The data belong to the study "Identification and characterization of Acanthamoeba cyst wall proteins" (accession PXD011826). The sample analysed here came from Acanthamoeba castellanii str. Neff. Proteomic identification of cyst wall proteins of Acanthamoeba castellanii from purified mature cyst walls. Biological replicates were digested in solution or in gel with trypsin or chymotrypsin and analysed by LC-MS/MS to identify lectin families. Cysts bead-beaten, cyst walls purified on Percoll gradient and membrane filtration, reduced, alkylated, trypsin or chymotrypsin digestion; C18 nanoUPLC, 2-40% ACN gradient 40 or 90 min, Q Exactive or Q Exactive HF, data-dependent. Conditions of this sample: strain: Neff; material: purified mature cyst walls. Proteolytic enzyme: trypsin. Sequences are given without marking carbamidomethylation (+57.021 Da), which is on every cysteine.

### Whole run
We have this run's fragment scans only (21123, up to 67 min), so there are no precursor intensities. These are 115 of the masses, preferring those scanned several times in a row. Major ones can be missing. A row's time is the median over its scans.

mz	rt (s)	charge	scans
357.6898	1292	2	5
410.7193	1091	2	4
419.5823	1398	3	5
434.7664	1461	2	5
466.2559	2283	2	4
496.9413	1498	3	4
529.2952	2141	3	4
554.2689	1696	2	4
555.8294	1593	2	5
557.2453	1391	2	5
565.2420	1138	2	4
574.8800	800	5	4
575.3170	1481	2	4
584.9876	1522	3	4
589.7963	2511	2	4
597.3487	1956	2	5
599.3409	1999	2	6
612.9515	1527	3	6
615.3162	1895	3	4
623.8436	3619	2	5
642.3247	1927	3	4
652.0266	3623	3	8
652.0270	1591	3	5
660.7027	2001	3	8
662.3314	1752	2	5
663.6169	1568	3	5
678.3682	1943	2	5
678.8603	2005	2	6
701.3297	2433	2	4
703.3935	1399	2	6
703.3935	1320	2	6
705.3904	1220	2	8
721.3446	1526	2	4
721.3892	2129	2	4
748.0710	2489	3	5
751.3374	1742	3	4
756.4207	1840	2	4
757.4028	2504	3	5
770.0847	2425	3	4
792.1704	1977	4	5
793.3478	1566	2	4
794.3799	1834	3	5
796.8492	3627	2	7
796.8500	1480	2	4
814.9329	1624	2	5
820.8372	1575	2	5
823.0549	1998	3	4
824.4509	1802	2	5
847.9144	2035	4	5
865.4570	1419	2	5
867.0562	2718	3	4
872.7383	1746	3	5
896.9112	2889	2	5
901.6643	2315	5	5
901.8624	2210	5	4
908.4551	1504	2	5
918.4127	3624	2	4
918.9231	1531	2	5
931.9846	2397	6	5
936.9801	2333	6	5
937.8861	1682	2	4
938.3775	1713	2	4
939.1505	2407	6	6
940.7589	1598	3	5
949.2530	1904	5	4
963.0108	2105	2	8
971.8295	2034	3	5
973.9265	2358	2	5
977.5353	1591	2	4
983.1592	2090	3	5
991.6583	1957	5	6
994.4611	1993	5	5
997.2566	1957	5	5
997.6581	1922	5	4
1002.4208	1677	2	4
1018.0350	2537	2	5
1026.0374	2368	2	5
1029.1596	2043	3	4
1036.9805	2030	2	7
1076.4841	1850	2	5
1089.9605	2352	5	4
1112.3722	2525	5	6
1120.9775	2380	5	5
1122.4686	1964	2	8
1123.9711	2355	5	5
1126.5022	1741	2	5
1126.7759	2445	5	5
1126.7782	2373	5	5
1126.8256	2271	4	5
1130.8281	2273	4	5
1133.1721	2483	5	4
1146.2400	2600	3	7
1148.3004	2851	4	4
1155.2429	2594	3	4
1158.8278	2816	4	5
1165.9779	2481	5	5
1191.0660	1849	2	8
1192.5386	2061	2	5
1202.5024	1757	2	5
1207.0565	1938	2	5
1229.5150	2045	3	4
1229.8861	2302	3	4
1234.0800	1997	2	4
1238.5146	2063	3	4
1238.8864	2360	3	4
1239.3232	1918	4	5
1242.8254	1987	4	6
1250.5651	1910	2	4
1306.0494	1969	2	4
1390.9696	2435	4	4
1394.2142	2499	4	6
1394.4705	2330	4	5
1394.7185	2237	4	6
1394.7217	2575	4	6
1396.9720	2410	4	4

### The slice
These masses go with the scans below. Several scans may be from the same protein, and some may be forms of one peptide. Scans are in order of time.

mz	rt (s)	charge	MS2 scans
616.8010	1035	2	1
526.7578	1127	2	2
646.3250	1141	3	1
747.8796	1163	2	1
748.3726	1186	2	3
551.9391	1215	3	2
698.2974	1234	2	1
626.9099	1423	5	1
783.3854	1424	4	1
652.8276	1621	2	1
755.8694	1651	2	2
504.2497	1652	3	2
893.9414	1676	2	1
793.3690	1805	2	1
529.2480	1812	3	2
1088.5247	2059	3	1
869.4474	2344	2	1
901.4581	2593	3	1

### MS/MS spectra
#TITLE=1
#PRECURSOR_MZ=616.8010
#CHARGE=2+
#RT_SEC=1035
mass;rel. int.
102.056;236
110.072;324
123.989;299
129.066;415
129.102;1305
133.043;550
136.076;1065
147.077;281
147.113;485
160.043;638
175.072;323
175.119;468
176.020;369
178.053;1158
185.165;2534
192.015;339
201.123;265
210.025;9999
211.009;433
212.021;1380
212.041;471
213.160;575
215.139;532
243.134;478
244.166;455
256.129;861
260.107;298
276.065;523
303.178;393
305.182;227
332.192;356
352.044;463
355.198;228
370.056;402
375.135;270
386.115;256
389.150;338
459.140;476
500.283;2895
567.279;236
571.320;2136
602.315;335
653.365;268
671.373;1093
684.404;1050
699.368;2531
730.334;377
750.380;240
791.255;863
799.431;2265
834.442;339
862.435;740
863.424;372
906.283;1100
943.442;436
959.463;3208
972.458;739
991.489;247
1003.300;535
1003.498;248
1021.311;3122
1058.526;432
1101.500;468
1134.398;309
Fragment annotation:
- 129.10: y1-H2O
- 133.04: imm C(cam)
- 147.08: a2
- 147.11: y1
- 175.07: b2
- 256.13: b3-H2O
- 332.19: y3
- 375.14: int. VCD
- 389.15: int. CDI
- 500.28: y5
- 571.32: y6
- 684.40: y7
- 799.43: y8
- 959.46: y9
- 1058.53: y10
Proposed peptide: SSVCDIAPAGQK - near certain, 99%
From: Tubulin beta chain (ACA1_376740, L8HGD1)

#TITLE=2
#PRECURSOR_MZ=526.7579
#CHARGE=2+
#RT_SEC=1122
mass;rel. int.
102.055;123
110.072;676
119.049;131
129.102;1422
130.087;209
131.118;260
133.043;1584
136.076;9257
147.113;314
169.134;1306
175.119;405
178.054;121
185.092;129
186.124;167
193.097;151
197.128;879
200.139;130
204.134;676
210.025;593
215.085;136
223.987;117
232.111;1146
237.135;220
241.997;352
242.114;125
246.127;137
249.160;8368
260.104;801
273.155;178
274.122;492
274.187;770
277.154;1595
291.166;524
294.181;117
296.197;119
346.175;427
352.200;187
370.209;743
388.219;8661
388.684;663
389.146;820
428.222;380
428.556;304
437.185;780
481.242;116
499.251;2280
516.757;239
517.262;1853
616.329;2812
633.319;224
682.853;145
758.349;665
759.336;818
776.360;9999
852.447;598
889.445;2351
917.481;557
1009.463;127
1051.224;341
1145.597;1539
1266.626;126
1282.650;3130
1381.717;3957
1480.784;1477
Fragment annotation:
- 102.06: imm E
- 129.10: y1-H2O
- 130.09: y1-NH3
- 133.04: imm C(cam)
- 136.08: imm Y
- 147.11: y1
- 185.09: int. PS
- 186.12: y2-H2O
- 204.13: y2
- 232.11: int. CV-CO
- 242.11: int. PSG
- 246.13: int. LC-CO
- 249.16: a2
- 260.10: int. CV
- 273.16: y3-H2O
- 274.12: int. LC
- 277.15: b2
- 291.17: y3
- 370.21: y4-H2O
- 388.22: y4
- 388.68: y7^2
- 389.15: int. CVE
- 437.19: b3
- 499.25: y5-H2O
- 517.26: y5
- 616.33: y6
- 758.35: y7-H2O
- 759.34: y7-NH3
- 776.36: y7
- 889.45: y8
Proposed peptide: YLCVEPSGK - near certain, 99%
From: Fascin subfamily protein (ACA1_234030, L8H129)

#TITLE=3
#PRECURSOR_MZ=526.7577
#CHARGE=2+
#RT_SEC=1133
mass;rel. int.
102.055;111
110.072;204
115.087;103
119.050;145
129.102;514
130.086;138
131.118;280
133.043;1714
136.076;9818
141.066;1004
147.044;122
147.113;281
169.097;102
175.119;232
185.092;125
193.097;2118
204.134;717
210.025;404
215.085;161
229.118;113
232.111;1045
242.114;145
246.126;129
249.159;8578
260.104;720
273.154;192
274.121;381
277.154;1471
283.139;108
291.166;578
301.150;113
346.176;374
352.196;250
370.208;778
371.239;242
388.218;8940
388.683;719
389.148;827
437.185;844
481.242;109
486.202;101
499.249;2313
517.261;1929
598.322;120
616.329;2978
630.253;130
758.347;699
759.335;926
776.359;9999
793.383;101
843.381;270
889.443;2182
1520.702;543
The same precursor as scan 2 and at about the same time. Recurring here: scan 2's y2, y3, y4, y5, y6, y7, y7^2 and y8.
Fragment annotation:
- 102.06: imm E
- 129.10: y1-H2O
- 130.09: y1-NH3
- 133.04: imm C(cam)
- 136.08: imm Y
- 147.11: y1
- 185.09: int. PS
- 204.13: y2
- 229.12: int. VE
- 232.11: int. CV-CO
- 242.11: int. PSG
- 246.13: int. LC-CO
- 249.16: a2
- 260.10: int. CV
- 273.15: y3-H2O
- 274.12: int. LC
- 277.15: b2
- 291.17: y3
- 370.21: y4-H2O
- 388.22: y4
- 388.68: y7^2
- 389.15: int. CVE
- 437.19: b3
- 486.20: int. CVEP
- 499.25: y5-H2O
- 517.26: y5
- 598.32: y6-H2O
- 616.33: y6
- 758.35: y7-H2O
- 759.34: y7-NH3
- 776.36: y7
- 889.44: y8
Proposed peptide: YLCVEPSGK - near certain, 99%
From: Fascin subfamily protein (ACA1_234030, L8H129)

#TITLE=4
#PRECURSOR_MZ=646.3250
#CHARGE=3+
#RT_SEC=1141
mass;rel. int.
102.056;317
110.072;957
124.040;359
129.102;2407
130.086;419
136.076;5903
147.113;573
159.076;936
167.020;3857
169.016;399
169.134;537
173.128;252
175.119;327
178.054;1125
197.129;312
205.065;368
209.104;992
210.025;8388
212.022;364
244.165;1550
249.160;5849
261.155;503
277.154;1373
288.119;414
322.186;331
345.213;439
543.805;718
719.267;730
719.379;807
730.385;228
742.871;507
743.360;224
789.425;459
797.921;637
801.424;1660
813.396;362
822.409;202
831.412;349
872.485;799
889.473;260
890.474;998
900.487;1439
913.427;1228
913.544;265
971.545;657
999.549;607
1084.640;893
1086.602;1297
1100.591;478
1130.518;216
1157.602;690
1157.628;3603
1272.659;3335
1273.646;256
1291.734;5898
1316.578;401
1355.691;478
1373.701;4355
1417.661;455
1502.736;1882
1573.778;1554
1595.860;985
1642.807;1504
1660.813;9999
Fragment annotation:
- 102.06: imm E
- 129.10: y1-H2O
- 130.09: y1-NH3
- 136.08: imm Y
- 147.11: y1
- 159.08: int. SA
- 244.17: y2
- 249.16: a2
- 277.15: b2
- 288.12: int. SAE
- 345.21: y3
- 730.39: y6
- 742.87: y14-H2O^2
- 743.36: y14-NH3^2
- 801.42: y7
- 900.49: y8
- 999.55: y9
- 1157.63: y11
- 1272.66: y12
- 1355.69: y13-H2O
- 1373.70: y13
- 1502.74: y14
- 1573.78: y15
- 1642.81: y16-H2O
- 1660.81: y16
Proposed peptide: YLSAETN(deam)GTVVANRDTPK - near certain, 99%
From: Fascin subfamily protein (ACA1_234030, L8H129)

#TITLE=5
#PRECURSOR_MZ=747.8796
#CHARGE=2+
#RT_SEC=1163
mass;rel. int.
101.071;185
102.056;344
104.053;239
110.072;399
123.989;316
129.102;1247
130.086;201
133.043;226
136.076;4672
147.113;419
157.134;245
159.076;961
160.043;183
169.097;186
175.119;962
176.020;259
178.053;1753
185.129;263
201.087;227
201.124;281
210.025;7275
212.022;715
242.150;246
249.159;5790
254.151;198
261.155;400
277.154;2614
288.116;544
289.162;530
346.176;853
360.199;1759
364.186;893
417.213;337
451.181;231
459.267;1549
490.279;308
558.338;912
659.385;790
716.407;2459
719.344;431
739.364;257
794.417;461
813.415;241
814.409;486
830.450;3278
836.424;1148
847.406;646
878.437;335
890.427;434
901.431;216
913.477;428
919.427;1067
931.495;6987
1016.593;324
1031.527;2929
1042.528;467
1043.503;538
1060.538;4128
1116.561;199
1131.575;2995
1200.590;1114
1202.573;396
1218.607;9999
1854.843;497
Compared with scan 4, this peptide measures about 442.21 Da lighter. Recurring here: that scan's b2. Moved by the same mass: that scan's y12 to 830.45 (y8 here), y13 to 931.50 (y9 here), y14 to 1060.54 (y10 here), y15 to 1131.58 (y11 here), y16 to 1218.61 (y12 here).
Fragment annotation:
- 102.06: imm E
- 136.08: imm Y
- 159.08: int. SA
- 175.12: y1
- 201.09: int. AE
- 201.12: int. LS
- 249.16: a2
- 277.15: b2
- 289.16: y2
- 346.18: b3-H2O
- 360.20: y3
- 364.19: b3
- 417.21: b4-H2O
- 459.27: y4
- 558.34: y5
- 659.39: y6
- 716.41: y7
- 739.36: parent-NH3^2
- 813.42: y8-NH3
- 830.45: y8
- 913.48: y9-H2O
- 931.50: y9
- 1042.53: y10-H2O
- 1043.50: y10-NH3
- 1060.54: y10
- 1131.58: y11
- 1200.59: y12-H2O
- 1218.61: y12
Proposed peptide: YLSAETNGTVVANR - near certain, 99%
From: Fascin subfamily protein (ACA1_234030, L8H129)

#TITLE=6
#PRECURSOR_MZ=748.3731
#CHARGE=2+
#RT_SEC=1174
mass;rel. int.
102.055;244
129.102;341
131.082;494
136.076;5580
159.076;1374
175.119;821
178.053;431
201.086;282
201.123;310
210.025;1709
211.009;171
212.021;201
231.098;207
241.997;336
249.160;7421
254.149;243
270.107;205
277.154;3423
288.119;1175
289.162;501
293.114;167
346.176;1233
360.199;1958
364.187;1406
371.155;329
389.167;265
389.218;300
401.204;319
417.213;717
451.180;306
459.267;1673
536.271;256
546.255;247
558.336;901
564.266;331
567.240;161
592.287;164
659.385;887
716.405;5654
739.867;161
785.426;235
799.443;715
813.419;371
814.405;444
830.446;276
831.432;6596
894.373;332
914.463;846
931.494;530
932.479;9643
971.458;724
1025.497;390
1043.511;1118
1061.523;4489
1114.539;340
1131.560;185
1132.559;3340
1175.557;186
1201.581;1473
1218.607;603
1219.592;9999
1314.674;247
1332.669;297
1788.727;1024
Compared with scan 5, this peptide measures about 0.99 Da heavier. Shared peaks include scan 5's b3, y1, y2, y3, y4, y5, y6 and y7. Shifted by that mass: scan 5's y8 to 831.43, y9 to 932.48, y10 to 1061.52, y11 to 1132.56, y12 to 1219.59.
Fragment annotation:
- 102.06: imm E
- 131.08: int. SA-CO
- 136.08: imm Y
- 159.08: int. SA
- 175.12: y1
- 201.09: int. AE
- 201.12: int. LS
- 231.10: int. ET
- 249.16: a2
- 270.11: int. SAE-H2O
- 277.15: b2
- 288.12: int. SAE
- 289.16: y2
- 346.18: b3-H2O
- 360.20: y3
- 364.19: b3
- 389.17: int. SAET
- 401.20: int. LSAE
- 417.21: b4-H2O
- 459.27: y4
- 536.27: a5
- 546.26: b5-H2O
- 558.34: y5
- 564.27: b5
- 659.39: y6
- 716.41: y7
- 739.87: parent-NH3^2
- 813.42: y8-H2O
- 814.41: y8-NH3
- 831.43: y8
- 914.46: y9-H2O
- 932.48: y9
- 1043.51: y10-H2O
- 1061.52: y10
- 1114.54: y11-H2O
- 1132.56: y11
- 1201.58: y12-H2O
- 1219.59: y12
- 1314.67: y13-H2O
- 1332.67: y13
Proposed peptide: YLSAETN(deam)GTVVANR - near certain, 99%
From: Fascin subfamily protein (ACA1_234030, L8H129)

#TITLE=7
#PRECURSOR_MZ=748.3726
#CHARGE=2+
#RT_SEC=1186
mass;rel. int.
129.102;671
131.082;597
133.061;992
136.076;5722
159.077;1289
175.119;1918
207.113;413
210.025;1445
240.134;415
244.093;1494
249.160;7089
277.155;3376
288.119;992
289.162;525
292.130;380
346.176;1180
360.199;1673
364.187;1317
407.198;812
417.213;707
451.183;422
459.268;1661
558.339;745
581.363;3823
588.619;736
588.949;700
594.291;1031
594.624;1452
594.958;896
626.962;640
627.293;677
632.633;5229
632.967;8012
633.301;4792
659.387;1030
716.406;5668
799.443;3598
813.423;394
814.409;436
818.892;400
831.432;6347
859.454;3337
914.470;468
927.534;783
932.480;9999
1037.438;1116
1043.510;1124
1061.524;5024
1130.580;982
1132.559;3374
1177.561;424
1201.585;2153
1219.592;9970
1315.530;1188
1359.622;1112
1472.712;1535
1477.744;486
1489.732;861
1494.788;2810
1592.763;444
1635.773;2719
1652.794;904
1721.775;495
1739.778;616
Same precursor as scan 6 and at about the same time. The peaks in common include that scan's y5, y6, y7, y8, y9, y10, y11 and y12.
Fragment annotation:
- 131.08: int. SA-CO
- 136.08: imm Y
- 159.08: int. SA
- 175.12: y1
- 249.16: a2
- 277.16: b2
- 288.12: int. SAE
- 289.16: y2
- 346.18: b3-H2O
- 360.20: y3
- 364.19: b3
- 417.21: b4-H2O
- 459.27: y4
- 558.34: y5
- 659.39: y6
- 716.41: y7
- 813.42: y8-H2O
- 814.41: y8-NH3
- 831.43: y8
- 914.47: y9-H2O
- 932.48: y9
- 1043.51: y10-H2O
- 1061.52: y10
- 1132.56: y11
- 1201.59: y12-H2O
- 1219.59: y12
Proposed peptide: YLSAETN(deam)GTVVANR - near certain, 99%
From: Fascin subfamily protein (ACA1_234030, L8H129)

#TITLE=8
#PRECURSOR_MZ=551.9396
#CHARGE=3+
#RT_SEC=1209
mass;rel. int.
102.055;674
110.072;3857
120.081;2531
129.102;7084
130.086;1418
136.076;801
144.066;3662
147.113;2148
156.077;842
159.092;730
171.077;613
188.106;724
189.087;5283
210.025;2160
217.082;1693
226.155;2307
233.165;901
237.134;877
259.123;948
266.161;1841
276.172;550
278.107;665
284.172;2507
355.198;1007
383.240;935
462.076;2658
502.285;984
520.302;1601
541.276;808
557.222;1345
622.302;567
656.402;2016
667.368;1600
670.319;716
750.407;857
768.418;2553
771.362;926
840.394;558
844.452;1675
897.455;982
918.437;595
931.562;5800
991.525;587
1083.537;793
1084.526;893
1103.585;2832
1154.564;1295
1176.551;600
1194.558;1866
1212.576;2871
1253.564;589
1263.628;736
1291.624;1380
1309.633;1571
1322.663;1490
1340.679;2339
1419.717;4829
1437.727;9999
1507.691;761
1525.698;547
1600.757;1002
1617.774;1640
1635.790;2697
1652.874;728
Fragment annotation:
- 102.06: imm E
- 110.07: imm H
- 120.08: imm F
- 129.10: y1-H2O
- 130.09: y1-NH3
- 147.11: y1
- 159.09: imm W
- 189.09: a2
- 217.08: b2
- 226.16: int. PK
- 237.13: int. HV
- 266.16: y2-H2O
- 284.17: y2
- 355.20: int. PKE
- 383.24: y3
- 520.30: y4
- 541.28: int. PKEW
- 667.37: y5
- 670.32: int. PKEWE
- 750.41: y6-H2O
- 768.42: y6
- 897.46: y7
- 1083.54: y8
- 1212.58: y9
- 1253.56: b10-H2O
- 1322.66: y10-H2O
- 1340.68: y10
- 1419.72: y11-H2O
- 1437.73: y11
- 1507.69: b12
Proposed peptide: DTPKEWETFHVHK - near certain, 99%
From: Fascin subfamily protein (ACA1_234030, L8H129)

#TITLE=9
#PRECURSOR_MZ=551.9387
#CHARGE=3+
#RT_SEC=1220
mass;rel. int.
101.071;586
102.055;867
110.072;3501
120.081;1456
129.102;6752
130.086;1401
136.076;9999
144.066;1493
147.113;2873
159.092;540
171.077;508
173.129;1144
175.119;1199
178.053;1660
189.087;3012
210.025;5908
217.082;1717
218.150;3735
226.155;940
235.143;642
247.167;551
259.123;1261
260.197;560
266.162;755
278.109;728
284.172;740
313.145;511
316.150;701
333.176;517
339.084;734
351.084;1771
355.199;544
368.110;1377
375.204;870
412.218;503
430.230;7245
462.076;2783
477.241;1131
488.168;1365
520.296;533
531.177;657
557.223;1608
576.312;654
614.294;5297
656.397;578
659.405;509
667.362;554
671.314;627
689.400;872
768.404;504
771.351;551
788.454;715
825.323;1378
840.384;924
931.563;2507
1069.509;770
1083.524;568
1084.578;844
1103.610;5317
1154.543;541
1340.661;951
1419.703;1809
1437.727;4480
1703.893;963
Same precursor as scan 8 and at about the same time. The peaks in common include that scan's y1, y2, y4, y5, y6, y8, y10 and y11.
Fragment annotation:
- 102.06: imm E
- 110.07: imm H
- 120.08: imm F
- 129.10: y1-H2O
- 130.09: y1-NH3
- 147.11: y1
- 159.09: imm W
- 189.09: a2
- 217.08: b2
- 266.16: y2-H2O
- 284.17: y2
- 355.20: int. PKE
- 520.30: y4
- 667.36: y5
- 768.40: y6
- 1083.52: y8
- 1340.66: y10
- 1419.70: y11-H2O
- 1437.73: y11
Proposed peptide: DTPKEWETFHVHK - near certain, 99%
From: Fascin subfamily protein (ACA1_234030, L8H129)

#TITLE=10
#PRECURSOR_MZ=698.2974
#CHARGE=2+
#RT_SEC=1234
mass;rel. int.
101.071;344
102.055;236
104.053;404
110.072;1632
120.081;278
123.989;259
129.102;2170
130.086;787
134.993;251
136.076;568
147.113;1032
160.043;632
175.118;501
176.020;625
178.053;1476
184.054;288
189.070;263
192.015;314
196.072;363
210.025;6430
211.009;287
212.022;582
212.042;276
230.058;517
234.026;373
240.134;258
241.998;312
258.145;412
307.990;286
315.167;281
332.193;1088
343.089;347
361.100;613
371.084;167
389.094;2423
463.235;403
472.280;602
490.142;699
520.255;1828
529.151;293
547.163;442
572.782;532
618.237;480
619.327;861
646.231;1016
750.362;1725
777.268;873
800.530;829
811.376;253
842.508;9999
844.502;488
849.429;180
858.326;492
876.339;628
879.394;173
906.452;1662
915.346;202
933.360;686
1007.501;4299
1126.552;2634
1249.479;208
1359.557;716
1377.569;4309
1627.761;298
Fragment annotation: nothing assigned
Proposed peptide: unassigned

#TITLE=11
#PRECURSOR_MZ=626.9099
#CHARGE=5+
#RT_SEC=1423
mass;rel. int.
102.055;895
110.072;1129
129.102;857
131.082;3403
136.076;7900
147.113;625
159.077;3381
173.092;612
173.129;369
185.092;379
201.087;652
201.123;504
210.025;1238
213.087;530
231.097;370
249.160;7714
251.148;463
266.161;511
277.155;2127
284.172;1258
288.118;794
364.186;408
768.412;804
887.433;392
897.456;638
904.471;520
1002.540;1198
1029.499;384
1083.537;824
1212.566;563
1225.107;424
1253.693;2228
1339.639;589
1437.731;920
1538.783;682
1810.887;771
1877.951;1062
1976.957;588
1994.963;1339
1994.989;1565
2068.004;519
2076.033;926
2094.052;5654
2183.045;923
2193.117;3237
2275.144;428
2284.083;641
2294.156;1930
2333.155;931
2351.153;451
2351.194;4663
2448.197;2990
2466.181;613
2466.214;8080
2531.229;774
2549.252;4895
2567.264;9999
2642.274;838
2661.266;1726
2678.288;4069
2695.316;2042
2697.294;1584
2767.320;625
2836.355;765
Against scan 4, this peptide measures about 1193.56 Da heavier. Shared peaks include that scan's b2 and y1. Shifted by that mass: scan 4's y2 to 1437.73 (y11 here), y3 to 1538.78 (y12 here), y7 to 1994.99 (y16 here), y8 to 2094.05 (y17 here), y9 to 2193.12 (y18 here).
Fragment annotation:
- 102.06: imm E
- 110.07: imm H
- 129.10: y1-H2O
- 131.08: int. SA-CO
- 136.08: imm Y
- 147.11: y1
- 159.08: int. SA
- 173.09: int. AE-CO
- 173.13: int. LS-CO
- 201.09: int. AE
- 201.12: int. LS
- 213.09: int. ET-H2O
- 231.10: int. ET
- 249.16: a2
- 266.16: y2-H2O
- 277.16: b2
- 284.17: y2
- 288.12: int. SAE
- 364.19: b3
- 768.41: y6
- 897.46: y7
- 1083.54: y8
- 1225.11: y21-NH3^2
- 1339.64: y23-H2O^2
- 1437.73: y11
- 1538.78: y12
- 1976.96: y16-H2O
- 1994.99: y16
- 2076.03: y17-H2O
- 2094.05: y17
- 2193.12: y18
- 2294.16: y19
- 2351.19: y20
- 2448.20: y21-H2O
- 2466.21: y21
- 2549.25: y22-H2O
- 2567.26: y22
- 2678.29: y23-H2O
- 2767.32: y24
- 2836.36: y25-H2O
Proposed peptide: YLSAETN(deam)GTVVANRDTPKEWETFHVHK - very likely, 90%
From: Fascin subfamily protein (ACA1_234030, L8H129)

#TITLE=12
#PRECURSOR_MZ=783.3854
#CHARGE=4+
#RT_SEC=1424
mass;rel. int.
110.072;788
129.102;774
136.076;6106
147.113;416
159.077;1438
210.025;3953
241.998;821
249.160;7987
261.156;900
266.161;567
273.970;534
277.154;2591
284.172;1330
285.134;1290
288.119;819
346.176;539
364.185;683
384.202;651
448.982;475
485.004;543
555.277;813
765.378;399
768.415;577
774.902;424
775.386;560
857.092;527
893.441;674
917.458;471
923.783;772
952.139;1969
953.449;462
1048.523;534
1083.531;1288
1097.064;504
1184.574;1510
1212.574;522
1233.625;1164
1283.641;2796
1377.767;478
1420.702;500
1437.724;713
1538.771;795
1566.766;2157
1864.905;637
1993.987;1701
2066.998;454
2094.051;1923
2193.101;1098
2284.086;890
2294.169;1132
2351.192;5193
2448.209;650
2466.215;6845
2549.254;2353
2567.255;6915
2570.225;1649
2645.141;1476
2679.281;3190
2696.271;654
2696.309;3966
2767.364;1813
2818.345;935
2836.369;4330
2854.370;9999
Same neutral mass as scan 11, at another charge and at about the same time. Recurring here: that scan's y12, y17, y18, y19, y20, y21, y22 and y24.
Fragment annotation:
- 110.07: imm H
- 129.10: y1-H2O
- 136.08: imm Y
- 147.11: y1
- 159.08: int. SA
- 249.16: a2
- 266.16: y2-H2O
- 277.15: b2
- 284.17: y2
- 285.13: int. FH
- 288.12: int. SAE
- 346.18: b3-H2O
- 364.19: b3
- 384.20: int. FHV
- 768.42: y6
- 952.14: y25^3
- 1083.53: y8
- 1097.06: y18^2
- 1212.57: y9
- 1233.63: y21^2
- 1420.70: y11-NH3
- 1437.72: y11
- 1538.77: y12
- 2094.05: y17
- 2193.10: y18
- 2294.17: y19
- 2351.19: y20
- 2448.21: y21-H2O
- 2466.22: y21
- 2549.25: y22-H2O
- 2567.26: y22
- 2679.28: y23-NH3
- 2696.31: y23
- 2767.36: y24
- 2836.37: y25-H2O
- 2854.37: y25
Proposed peptide: YLSAETN(deam)GTVVANRDTPKEWETFHVHK - likely, 80%
From: Fascin subfamily protein (ACA1_234030, L8H129), if the peptide is right

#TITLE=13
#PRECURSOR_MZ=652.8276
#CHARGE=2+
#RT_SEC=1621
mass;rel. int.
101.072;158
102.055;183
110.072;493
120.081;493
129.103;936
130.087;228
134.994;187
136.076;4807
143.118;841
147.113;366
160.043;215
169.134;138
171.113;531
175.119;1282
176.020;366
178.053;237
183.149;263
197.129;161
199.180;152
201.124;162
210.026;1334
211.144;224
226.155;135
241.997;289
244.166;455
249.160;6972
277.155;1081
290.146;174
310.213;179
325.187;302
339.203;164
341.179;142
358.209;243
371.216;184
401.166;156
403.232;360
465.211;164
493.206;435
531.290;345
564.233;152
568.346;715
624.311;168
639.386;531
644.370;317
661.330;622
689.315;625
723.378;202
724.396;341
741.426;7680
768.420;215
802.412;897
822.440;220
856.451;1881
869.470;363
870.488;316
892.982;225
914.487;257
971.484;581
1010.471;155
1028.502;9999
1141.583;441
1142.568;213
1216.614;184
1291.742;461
Fragment annotation:
- 101.07: imm Q
- 136.08: imm Y
- 175.12: y1
- 183.15: int. PL-CO
- 211.14: int. PL
- 249.16: a2
- 277.16: b2
- 290.15: y2
- 339.20: int. PLQ
- 371.22: y6^2
- 401.17: int. IGDD
- 403.23: y3
- 531.29: y4
- 564.23: b5
- 644.37: y5
- 724.40: y6-NH3
- 741.43: y6
- 856.45: y7
- 971.48: y8
- 1028.50: y9
- 1141.58: y10
Proposed peptide: YIGDDPLQLDR - near certain, 99%
From: Tubulin beta chain (ACA1_376740, L8HGD1)
Probably co-isolated: VAPEEHPVILTEAPLNPK/3 at m/z 652.03, with y1 147.11, b2 171.11, y2 244.17, y3 358.21, y5 568.35, y6 639.39, y8 869.47

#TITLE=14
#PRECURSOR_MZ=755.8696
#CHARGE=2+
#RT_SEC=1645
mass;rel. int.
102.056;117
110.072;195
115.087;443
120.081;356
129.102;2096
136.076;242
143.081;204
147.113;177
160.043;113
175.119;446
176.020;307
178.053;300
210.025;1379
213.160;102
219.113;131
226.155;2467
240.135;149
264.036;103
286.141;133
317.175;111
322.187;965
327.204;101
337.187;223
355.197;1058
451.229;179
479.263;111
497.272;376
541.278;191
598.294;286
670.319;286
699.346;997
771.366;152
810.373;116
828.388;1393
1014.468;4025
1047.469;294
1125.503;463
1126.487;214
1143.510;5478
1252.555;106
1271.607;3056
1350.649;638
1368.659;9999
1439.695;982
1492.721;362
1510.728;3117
Fragment annotation:
- 102.06: imm E
- 115.09: a2
- 120.08: imm F
- 143.08: b2
- 175.12: y1
- 226.16: int. PK
- 240.14: b3
- 322.19: y2
- 337.19: int. PKE-H2O
- 355.20: int. PKE
- 451.23: y3
- 479.26: b5-H2O
- 497.27: b5
- 541.28: int. PKEW
- 598.29: y4
- 670.32: int. PKEWE
- 699.35: y5
- 771.37: int. PKEWET
- 810.37: y6-H2O
- 828.39: y6
- 1014.47: y7
- 1125.50: y8-H2O
- 1126.49: y8-NH3
- 1143.51: y8
- 1271.61: y9
- 1350.65: y10-H2O
- 1368.66: y10
- 1439.70: y11
- 1510.73: parent
Proposed peptide: AAPKEWETFEFR - near certain, 99%
From: Fascin subfamily protein (ACA1_234030, L8H129)

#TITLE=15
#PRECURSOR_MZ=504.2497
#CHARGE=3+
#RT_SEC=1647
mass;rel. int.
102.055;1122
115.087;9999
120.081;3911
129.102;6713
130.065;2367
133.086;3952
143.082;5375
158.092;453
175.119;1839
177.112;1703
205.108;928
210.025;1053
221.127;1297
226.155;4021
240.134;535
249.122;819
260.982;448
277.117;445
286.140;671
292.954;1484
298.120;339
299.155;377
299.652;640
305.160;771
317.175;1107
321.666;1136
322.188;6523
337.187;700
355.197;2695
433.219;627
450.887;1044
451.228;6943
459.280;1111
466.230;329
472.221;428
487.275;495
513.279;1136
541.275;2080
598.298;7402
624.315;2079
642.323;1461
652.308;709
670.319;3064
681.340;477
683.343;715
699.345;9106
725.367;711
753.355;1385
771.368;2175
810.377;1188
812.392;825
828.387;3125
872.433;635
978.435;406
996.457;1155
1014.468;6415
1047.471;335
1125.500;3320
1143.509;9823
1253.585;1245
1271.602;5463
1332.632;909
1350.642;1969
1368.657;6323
Same neutral mass as scan 14, in a different charge state and at about the same time. Shared peaks include scan 14's y3, y4, y5, y6, y7, y8, y9 and y10.
Fragment annotation:
- 102.06: imm E
- 115.09: a2
- 120.08: imm F
- 143.08: b2
- 158.09: y1-NH3
- 175.12: y1
- 221.13: int. TF-CO
- 226.16: int. PK
- 240.13: b3
- 249.12: int. TF
- 277.12: int. FE
- 299.65: y4^2
- 305.16: y2-NH3
- 322.19: y2
- 337.19: int. PKE-H2O
- 355.20: int. PKE
- 433.22: y3-H2O
- 451.23: y3
- 541.28: int. PKEW
- 598.30: y4
- 670.32: int. PKEWE
- 681.34: y5-H2O
- 699.35: y5
- 771.37: int. PKEWET
- 810.38: y6-H2O
- 812.39: b7
- 828.39: y6
- 996.46: y7-H2O
- 1014.47: y7
- 1125.50: y8-H2O
- 1143.51: y8
- 1253.59: y9-H2O
- 1271.60: y9
- 1350.64: y10-H2O
- 1368.66: y10
Proposed peptide: AAPKEWETFEFR - near certain, 99%
From: Fascin subfamily protein (ACA1_234030, L8H129)

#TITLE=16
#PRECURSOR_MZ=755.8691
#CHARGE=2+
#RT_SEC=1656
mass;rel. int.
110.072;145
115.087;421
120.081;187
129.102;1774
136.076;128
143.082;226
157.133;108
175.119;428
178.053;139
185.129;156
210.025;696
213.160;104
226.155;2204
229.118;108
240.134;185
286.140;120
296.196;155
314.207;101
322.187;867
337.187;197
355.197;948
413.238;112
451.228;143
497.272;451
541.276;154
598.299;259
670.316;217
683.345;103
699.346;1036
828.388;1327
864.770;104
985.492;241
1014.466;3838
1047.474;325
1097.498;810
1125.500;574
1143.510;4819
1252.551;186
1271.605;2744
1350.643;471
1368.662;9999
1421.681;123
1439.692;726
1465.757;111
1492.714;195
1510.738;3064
The same precursor as scan 14 and at about the same time. Recurring here: that scan's y4, y5, y6, y7, y8, y9, y10 and y11.
Fragment annotation:
- 115.09: a2
- 120.08: imm F
- 143.08: b2
- 175.12: y1
- 226.16: int. PK
- 240.13: b3
- 322.19: y2
- 337.19: int. PKE-H2O
- 355.20: int. PKE
- 451.23: y3
- 497.27: b5
- 541.28: int. PKEW
- 598.30: y4
- 670.32: int. PKEWE
- 683.35: b6
- 699.35: y5
- 828.39: y6
- 1014.47: y7
- 1125.50: y8-H2O
- 1143.51: y8
- 1271.61: y9
- 1350.64: y10-H2O
- 1368.66: y10
- 1421.68: y11-H2O
- 1439.69: y11
- 1510.74: parent
Proposed peptide: AAPKEWETFEFR - near certain, 99%
From: Fascin subfamily protein (ACA1_234030, L8H129)

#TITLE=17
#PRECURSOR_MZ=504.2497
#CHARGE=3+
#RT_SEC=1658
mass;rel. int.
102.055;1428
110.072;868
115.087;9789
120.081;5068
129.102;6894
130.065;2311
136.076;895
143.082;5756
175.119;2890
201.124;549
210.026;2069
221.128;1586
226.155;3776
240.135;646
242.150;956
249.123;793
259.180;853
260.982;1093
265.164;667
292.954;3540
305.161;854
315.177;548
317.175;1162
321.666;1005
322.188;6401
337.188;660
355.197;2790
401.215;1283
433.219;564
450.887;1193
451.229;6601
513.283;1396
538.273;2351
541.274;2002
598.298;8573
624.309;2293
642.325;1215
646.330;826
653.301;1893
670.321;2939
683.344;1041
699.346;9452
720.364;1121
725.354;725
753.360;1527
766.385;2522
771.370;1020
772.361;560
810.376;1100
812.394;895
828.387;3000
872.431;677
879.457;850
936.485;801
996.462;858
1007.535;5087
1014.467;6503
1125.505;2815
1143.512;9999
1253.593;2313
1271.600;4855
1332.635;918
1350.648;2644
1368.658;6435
Same precursor as scan 15 and at about the same time. The peaks in common include scan 15's y3, y4, y5, y6, y7, y8, y9 and y10.
Fragment annotation:
- 102.06: imm E
- 115.09: a2
- 120.08: imm F
- 143.08: b2
- 175.12: y1
- 221.13: int. TF-CO
- 226.16: int. PK
- 240.14: b3
- 249.12: int. TF
- 305.16: y2-NH3
- 322.19: y2
- 337.19: int. PKE-H2O
- 355.20: int. PKE
- 433.22: y3-H2O
- 451.23: y3
- 541.27: int. PKEW
- 598.30: y4
- 670.32: int. PKEWE
- 699.35: y5
- 771.37: int. PKEWET
- 810.38: y6-H2O
- 812.39: b7
- 828.39: y6
- 996.46: y7-H2O
- 1014.47: y7
- 1125.51: y8-H2O
- 1143.51: y8
- 1253.59: y9-H2O
- 1271.60: y9
- 1350.65: y10-H2O
- 1368.66: y10
Proposed peptide: AAPKEWETFEFR - near certain, 99%
From: Fascin subfamily protein (ACA1_234030, L8H129)

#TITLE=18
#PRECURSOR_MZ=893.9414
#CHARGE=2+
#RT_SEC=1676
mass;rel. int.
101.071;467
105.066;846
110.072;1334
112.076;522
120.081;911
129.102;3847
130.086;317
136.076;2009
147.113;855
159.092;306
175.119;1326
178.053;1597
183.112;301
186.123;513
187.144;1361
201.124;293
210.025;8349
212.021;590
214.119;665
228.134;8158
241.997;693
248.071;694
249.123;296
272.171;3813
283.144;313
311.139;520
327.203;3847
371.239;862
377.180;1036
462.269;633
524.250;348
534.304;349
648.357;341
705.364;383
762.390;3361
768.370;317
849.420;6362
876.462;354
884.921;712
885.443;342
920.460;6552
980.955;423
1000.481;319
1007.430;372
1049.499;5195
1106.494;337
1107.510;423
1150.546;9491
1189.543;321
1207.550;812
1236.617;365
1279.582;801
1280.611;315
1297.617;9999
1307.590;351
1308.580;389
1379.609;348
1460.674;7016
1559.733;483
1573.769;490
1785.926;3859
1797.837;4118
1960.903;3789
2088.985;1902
Fragment annotation:
- 120.08: imm F
- 136.08: imm Y
- 175.12: y1
- 186.12: int. NV-CO
- 214.12: int. NV
- 228.13: b2
- 249.12: int. FT
- 272.17: y2
- 283.14: int. YF-CO
- 311.14: int. YF
- 327.20: b3
- 371.24: y3
- 377.18: int. NVY
- 524.25: int. NVYF
- 534.30: y4
- 705.36: y6
- 762.39: y7
- 849.42: y8
- 920.46: y9
- 1049.50: y10
- 1150.55: y11
- 1297.62: y12
- 1460.67: y13
Proposed peptide: INVYFTEASGGNYVPR - near certain, 99%
From: Tubulin beta chain (ACA1_376740, L8HGD1)

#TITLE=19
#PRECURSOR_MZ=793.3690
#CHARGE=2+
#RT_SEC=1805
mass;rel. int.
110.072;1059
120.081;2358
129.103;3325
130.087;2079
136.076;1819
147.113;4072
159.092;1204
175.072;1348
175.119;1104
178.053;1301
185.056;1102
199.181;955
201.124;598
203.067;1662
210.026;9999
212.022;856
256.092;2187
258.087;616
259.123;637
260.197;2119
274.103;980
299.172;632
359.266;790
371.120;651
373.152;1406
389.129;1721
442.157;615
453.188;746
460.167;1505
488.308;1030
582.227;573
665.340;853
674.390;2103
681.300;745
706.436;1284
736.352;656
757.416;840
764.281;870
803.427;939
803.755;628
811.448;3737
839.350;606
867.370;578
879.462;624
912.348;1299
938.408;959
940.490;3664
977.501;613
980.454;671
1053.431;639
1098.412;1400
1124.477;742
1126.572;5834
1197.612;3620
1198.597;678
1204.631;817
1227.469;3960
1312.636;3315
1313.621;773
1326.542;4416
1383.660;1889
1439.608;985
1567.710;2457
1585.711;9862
Fragment annotation:
- 110.07: imm H
- 129.10: y1-H2O
- 130.09: y1-NH3
- 147.11: y1
- 159.09: imm W
- 175.07: a2
- 185.06: b2-H2O
- 203.07: b2
- 256.09: b3-H2O
- 260.20: y2
- 274.10: b3
- 359.27: y3
- 371.12: b4-H2O
- 373.15: int. DAW
- 389.13: b4
- 442.16: b5-H2O
- 453.19: int. WEH
- 460.17: b5
- 488.31: y4
- 582.23: int. EHWE
- 674.39: y5
- 811.45: y6
- 912.35: b8
- 940.49: y7
- 1126.57: y8
- 1197.61: y9
- 1227.47: b10
- 1312.64: y10
- 1326.54: b11
- 1383.66: y11
- 1439.61: b12
Proposed peptide: DSADAWEHWEVIK - near certain, 99%
From: Fascin subfamily protein (ACA1_234030, L8H129)

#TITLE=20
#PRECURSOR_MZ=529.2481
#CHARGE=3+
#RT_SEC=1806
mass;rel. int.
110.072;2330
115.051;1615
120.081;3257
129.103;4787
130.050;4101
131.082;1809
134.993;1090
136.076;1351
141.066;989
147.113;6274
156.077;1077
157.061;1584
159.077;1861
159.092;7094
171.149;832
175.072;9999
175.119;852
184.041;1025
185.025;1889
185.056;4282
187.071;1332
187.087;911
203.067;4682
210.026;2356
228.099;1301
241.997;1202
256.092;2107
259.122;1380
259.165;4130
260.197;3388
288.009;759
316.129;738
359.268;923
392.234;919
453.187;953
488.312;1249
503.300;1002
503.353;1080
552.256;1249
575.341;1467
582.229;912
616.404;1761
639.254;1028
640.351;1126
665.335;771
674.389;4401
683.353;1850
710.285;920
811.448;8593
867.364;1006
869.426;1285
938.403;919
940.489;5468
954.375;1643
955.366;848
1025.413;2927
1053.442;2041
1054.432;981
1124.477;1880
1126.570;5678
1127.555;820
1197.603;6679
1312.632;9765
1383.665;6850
Same neutral mass as scan 19, at another charge and at about the same time. Recurring here: that scan's y4, y5, y6, y7, y8, y9, y10 and y11.
Fragment annotation:
- 110.07: imm H
- 129.10: y1-H2O
- 131.08: int. SA-CO
- 141.07: int. SA-H2O
- 147.11: y1
- 159.08: int. SA
- 159.09: imm W
- 175.07: a2
- 185.06: b2-H2O
- 187.07: int. AD
- 203.07: b2
- 256.09: b3-H2O
- 260.20: y2
- 316.13: int. WE
- 359.27: y3
- 453.19: int. WEH
- 488.31: y4
- 552.26: int. HWEV
- 582.23: int. EHWE
- 674.39: y5
- 811.45: y6
- 940.49: y7
- 1126.57: y8
- 1197.60: y9
- 1312.63: y10
- 1383.67: y11
Proposed peptide: DSADAWEHWEVIK - near certain, 99%
From: Fascin subfamily protein (ACA1_234030, L8H129)

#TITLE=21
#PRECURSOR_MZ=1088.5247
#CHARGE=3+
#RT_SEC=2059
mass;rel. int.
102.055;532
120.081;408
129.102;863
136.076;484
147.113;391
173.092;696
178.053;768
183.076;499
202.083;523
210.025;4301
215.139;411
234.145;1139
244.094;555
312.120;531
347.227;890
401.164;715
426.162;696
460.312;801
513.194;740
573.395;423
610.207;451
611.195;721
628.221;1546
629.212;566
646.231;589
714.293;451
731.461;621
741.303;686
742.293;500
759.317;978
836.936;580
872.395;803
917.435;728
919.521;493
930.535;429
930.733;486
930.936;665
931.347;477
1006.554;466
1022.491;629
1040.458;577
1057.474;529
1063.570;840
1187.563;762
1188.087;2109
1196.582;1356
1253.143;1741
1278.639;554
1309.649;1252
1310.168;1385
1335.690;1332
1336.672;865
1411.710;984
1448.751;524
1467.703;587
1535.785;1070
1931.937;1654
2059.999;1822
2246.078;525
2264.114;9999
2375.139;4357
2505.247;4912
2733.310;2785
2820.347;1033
Fragment annotation:
- 102.06: a1
- 120.08: imm F
- 129.10: y1-H2O
- 147.11: y1
- 173.09: a2
- 183.08: b2-H2O
- 202.08: int. NS
- 215.14: int. TL
- 234.15: y2
- 244.09: int. EN
- 312.12: b3-H2O
- 347.23: y3
- 426.16: b4-H2O
- 460.31: y4
- 513.19: b5-H2O
- 573.40: y5
- 628.22: b6-H2O
- 629.21: b6-NH3
- 646.23: b6
- 731.46: y7
- 741.30: b7-H2O
- 742.29: b7-NH3
- 759.32: b7
- 836.94: y18^2
- 872.40: b8
- 919.52: y9
- 1006.55: y10
- 1040.46: b10-NH3
- 1057.47: b10
- 1063.57: y11
- 1187.56: y24-H2O^2
- 1188.09: y24-NH3^2
- 1196.58: y24^2
- 1253.14: y25^2
- 1309.65: y26^2
- 1335.69: y15
- 1448.75: y16
- 1467.70: y29^2
- 1535.79: y17
- 1931.94: y20
- 2060.00: y21
- 2246.08: y23-H2O
- 2264.11: y23
- 2375.14: y24-NH3
- 2505.25: y25
- 2733.31: y27
- 2820.35: y28
Proposed peptide: EAENSDLLQGFQVCHSLGGGTGSGMGTLLISK - near certain, 99%
From: Tubulin beta chain (ACA1_376740, L8HGD1)

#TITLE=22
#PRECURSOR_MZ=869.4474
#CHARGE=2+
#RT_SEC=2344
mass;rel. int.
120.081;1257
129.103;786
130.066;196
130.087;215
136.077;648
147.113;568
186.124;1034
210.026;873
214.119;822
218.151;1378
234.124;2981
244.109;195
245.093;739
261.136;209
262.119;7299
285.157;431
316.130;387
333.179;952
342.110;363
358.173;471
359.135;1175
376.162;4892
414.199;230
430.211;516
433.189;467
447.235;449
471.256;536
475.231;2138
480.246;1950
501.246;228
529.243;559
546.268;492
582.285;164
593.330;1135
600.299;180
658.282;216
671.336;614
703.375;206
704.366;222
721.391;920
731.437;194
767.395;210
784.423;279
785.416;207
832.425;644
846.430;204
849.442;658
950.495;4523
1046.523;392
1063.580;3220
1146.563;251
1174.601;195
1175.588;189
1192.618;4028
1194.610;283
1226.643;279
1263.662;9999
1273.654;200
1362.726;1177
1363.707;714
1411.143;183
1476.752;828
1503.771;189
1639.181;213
Fragment annotation:
- 120.08: imm F
- 129.10: y1-H2O
- 130.09: y1-NH3
- 147.11: y1
- 186.12: int. NV-CO
- 214.12: int. NV
- 218.15: y2
- 234.12: a2
- 244.11: b2-H2O
- 245.09: b2-NH3
- 262.12: b2
- 285.16: int. NVA
- 333.18: y3
- 358.17: int. TQQ
- 359.14: b3-NH3
- 376.16: b3
- 414.20: int. NVAE
- 447.24: a4
- 471.26: int. ITQQ
- 475.23: b4
- 480.25: y4
- 529.24: b5-NH3
- 546.27: b5
- 593.33: y5
- 658.28: b6-NH3
- 703.38: y6-H2O
- 704.37: y6-NH3
- 721.39: y6
- 832.43: y7-NH3
- 849.44: y7
- 950.50: y8
- 1063.58: y9
- 1174.60: y10-H2O
- 1175.59: y10-NH3
- 1192.62: y10
- 1263.66: y11
- 1362.73: y12
Proposed peptide: NFNVAEITQQIFDAK - near certain, 99%
From: Tubulin beta chain (ACA1_376740, L8HGD1)

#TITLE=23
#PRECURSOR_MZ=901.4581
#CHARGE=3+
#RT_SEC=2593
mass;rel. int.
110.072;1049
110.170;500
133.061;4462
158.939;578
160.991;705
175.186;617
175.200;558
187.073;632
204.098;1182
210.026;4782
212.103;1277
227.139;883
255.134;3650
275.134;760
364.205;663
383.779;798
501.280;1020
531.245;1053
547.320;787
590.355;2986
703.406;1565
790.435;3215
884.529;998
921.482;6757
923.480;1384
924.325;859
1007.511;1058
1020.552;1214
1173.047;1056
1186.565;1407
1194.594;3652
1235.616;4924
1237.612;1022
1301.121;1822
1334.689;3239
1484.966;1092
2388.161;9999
Fragment annotation:
- 110.07: imm H
- 212.10: int. NP
- 547.32: y5
- 703.41: y7
- 790.44: y8
- 921.48: y9
- 1007.51: y19^2
- 1020.55: y10
- 1194.59: y22^2
- 1235.62: y12
- 1334.69: y13
- 2388.16: y22
Proposed peptide: LSNPNYSDLNHLVSQVMSGVTASLR - very likely, 90%
From: Tubulin beta chain (ACA1_376740, L8HGD1)

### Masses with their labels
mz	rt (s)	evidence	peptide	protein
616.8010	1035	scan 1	SSVCDIAPAGQK	Tubulin beta chain (L8HGD1)
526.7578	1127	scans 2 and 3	YLCVEPSGK	Fascin subfamily protein (L8H129)
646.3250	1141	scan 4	YLSAETN(deam)GTVVANRDTPK	Fascin subfamily protein (L8H129)
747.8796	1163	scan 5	YLSAETNGTVVANR	Fascin subfamily protein (L8H129)
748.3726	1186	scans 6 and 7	YLSAETN(deam)GTVVANR	Fascin subfamily protein (L8H129)
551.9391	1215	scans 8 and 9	DTPKEWETFHVHK	Fascin subfamily protein (L8H129)
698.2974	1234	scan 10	not assigned	-
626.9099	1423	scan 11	YLSAETN(deam)GTVVANRDTPKEWETFHVHK	Fascin subfamily protein (L8H129)
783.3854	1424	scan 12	YLSAETN(deam)GTVVANRDTPKEWETFHVHK (uncertain)	Fascin subfamily protein (L8H129), if the peptide is right
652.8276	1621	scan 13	YIGDDPLQLDR	Tubulin beta chain (L8HGD1)
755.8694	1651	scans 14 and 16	AAPKEWETFEFR	Fascin subfamily protein (L8H129)
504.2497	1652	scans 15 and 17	AAPKEWETFEFR	Fascin subfamily protein (L8H129)
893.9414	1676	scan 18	INVYFTEASGGNYVPR	Tubulin beta chain (L8HGD1)
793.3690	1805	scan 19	DSADAWEHWEVIK	Fascin subfamily protein (L8H129)
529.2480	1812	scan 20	DSADAWEHWEVIK	Fascin subfamily protein (L8H129)
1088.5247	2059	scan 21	EAENSDLLQGFQVCHSLGGGTGSGMGTLLISK	Tubulin beta chain (L8HGD1)
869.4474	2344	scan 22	NFNVAEITQQIFDAK	Tubulin beta chain (L8HGD1)
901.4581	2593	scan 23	LSNPNYSDLNHLVSQVMSGVTASLR	Tubulin beta chain (L8HGD1)

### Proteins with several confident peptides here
- Scans 1, 13, 18, 21, 22 and 23: 6 peptides of Tubulin beta chain (ACA1_376740, L8HGD1). These scans cover residues 36-62, 123-154, 217-241, 283-297 and 351-362 of its 461 residues.
- Scans 2, 3, 4, 5, 6, 7, 8, 9, 11, 14, 15, 16, 17, 19 and 20: 7 peptides of Fascin subfamily protein (ACA1_234030, L8H129). These scans cover residues 28-40, 55-81, 96-104 and 110-121 of its 127 residues. Scan 12 may belong here too.